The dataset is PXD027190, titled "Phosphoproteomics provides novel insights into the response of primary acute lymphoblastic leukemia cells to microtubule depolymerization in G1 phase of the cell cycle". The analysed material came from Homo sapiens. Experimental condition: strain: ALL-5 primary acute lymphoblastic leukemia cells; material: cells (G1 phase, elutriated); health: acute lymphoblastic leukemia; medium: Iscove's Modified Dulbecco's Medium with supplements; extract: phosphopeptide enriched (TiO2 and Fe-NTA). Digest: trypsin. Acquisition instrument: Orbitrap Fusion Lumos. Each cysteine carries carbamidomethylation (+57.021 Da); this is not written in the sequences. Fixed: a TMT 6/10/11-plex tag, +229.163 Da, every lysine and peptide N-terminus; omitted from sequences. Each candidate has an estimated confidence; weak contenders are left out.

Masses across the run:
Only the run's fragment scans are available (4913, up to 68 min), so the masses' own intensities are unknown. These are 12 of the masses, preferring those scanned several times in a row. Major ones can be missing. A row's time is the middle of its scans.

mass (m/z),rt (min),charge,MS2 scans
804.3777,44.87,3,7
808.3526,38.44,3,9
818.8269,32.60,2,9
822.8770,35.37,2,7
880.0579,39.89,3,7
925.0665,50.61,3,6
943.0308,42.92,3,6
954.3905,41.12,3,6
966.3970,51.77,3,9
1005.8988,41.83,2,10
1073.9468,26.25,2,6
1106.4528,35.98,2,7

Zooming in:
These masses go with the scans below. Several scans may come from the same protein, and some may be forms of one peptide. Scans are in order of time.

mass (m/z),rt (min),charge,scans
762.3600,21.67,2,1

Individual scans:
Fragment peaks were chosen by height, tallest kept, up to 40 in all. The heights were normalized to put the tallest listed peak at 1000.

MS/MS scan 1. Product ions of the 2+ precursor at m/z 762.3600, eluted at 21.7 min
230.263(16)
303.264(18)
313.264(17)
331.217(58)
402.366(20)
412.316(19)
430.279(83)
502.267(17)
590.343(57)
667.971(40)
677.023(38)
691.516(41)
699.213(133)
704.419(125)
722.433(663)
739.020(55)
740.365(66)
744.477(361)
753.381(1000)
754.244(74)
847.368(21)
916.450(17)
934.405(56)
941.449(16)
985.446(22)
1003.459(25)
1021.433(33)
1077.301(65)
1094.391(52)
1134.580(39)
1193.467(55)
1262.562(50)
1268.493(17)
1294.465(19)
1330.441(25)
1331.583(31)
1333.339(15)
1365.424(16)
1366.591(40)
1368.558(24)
Leading candidate: TVCSTY[Phospho]LQSR [0.98]
From: Homeodomain-interacting protein kinase 3 (HIPK3, Q9H422)
Assigned peaks:
230.263(16) "unknown"
303.264(18) "unknown"
313.264(17) "unknown"
331.217(58) "b1"
402.366(20) "unknown"
412.316(19) "unknown"
430.279(83) "b2"
502.267(17) "unknown"
590.343(57) "unknown"
667.971(40) "unknown"
677.023(38) "unknown"
691.516(41) "unknown"
699.213(133) "unknown"
704.419(125) "unknown"
722.433(663) "unknown"
739.020(55) "unknown"
740.365(66) "unknown"
744.477(361) "unknown"
753.381(1000) "precursor-H2O^2"
754.244(74) "unknown"
847.368(21) "y6"
916.450(17) "unknown"
934.405(56) "y7"
941.449(16) "unknown"
985.446(22) "unknown"
1003.459(25) "unknown"
1021.433(33) "b6"
1077.301(65) "unknown"
1094.391(52) "y8"
1134.580(39) "unknown"
1193.467(55) "y9"
1262.562(50) "b8"
1268.493(17) "unknown"
1294.465(19) "unknown"
1330.441(25) "unknown"
1331.583(31) "b9-H2O"
1333.339(15) "unknown"
1365.424(16) "unknown"
1366.591(40) "unknown"
1368.558(24) "unknown"

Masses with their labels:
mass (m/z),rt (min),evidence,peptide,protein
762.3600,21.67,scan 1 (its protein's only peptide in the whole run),TVCSTY[Phospho]LQSR,HIPK3 (rests on one peptide)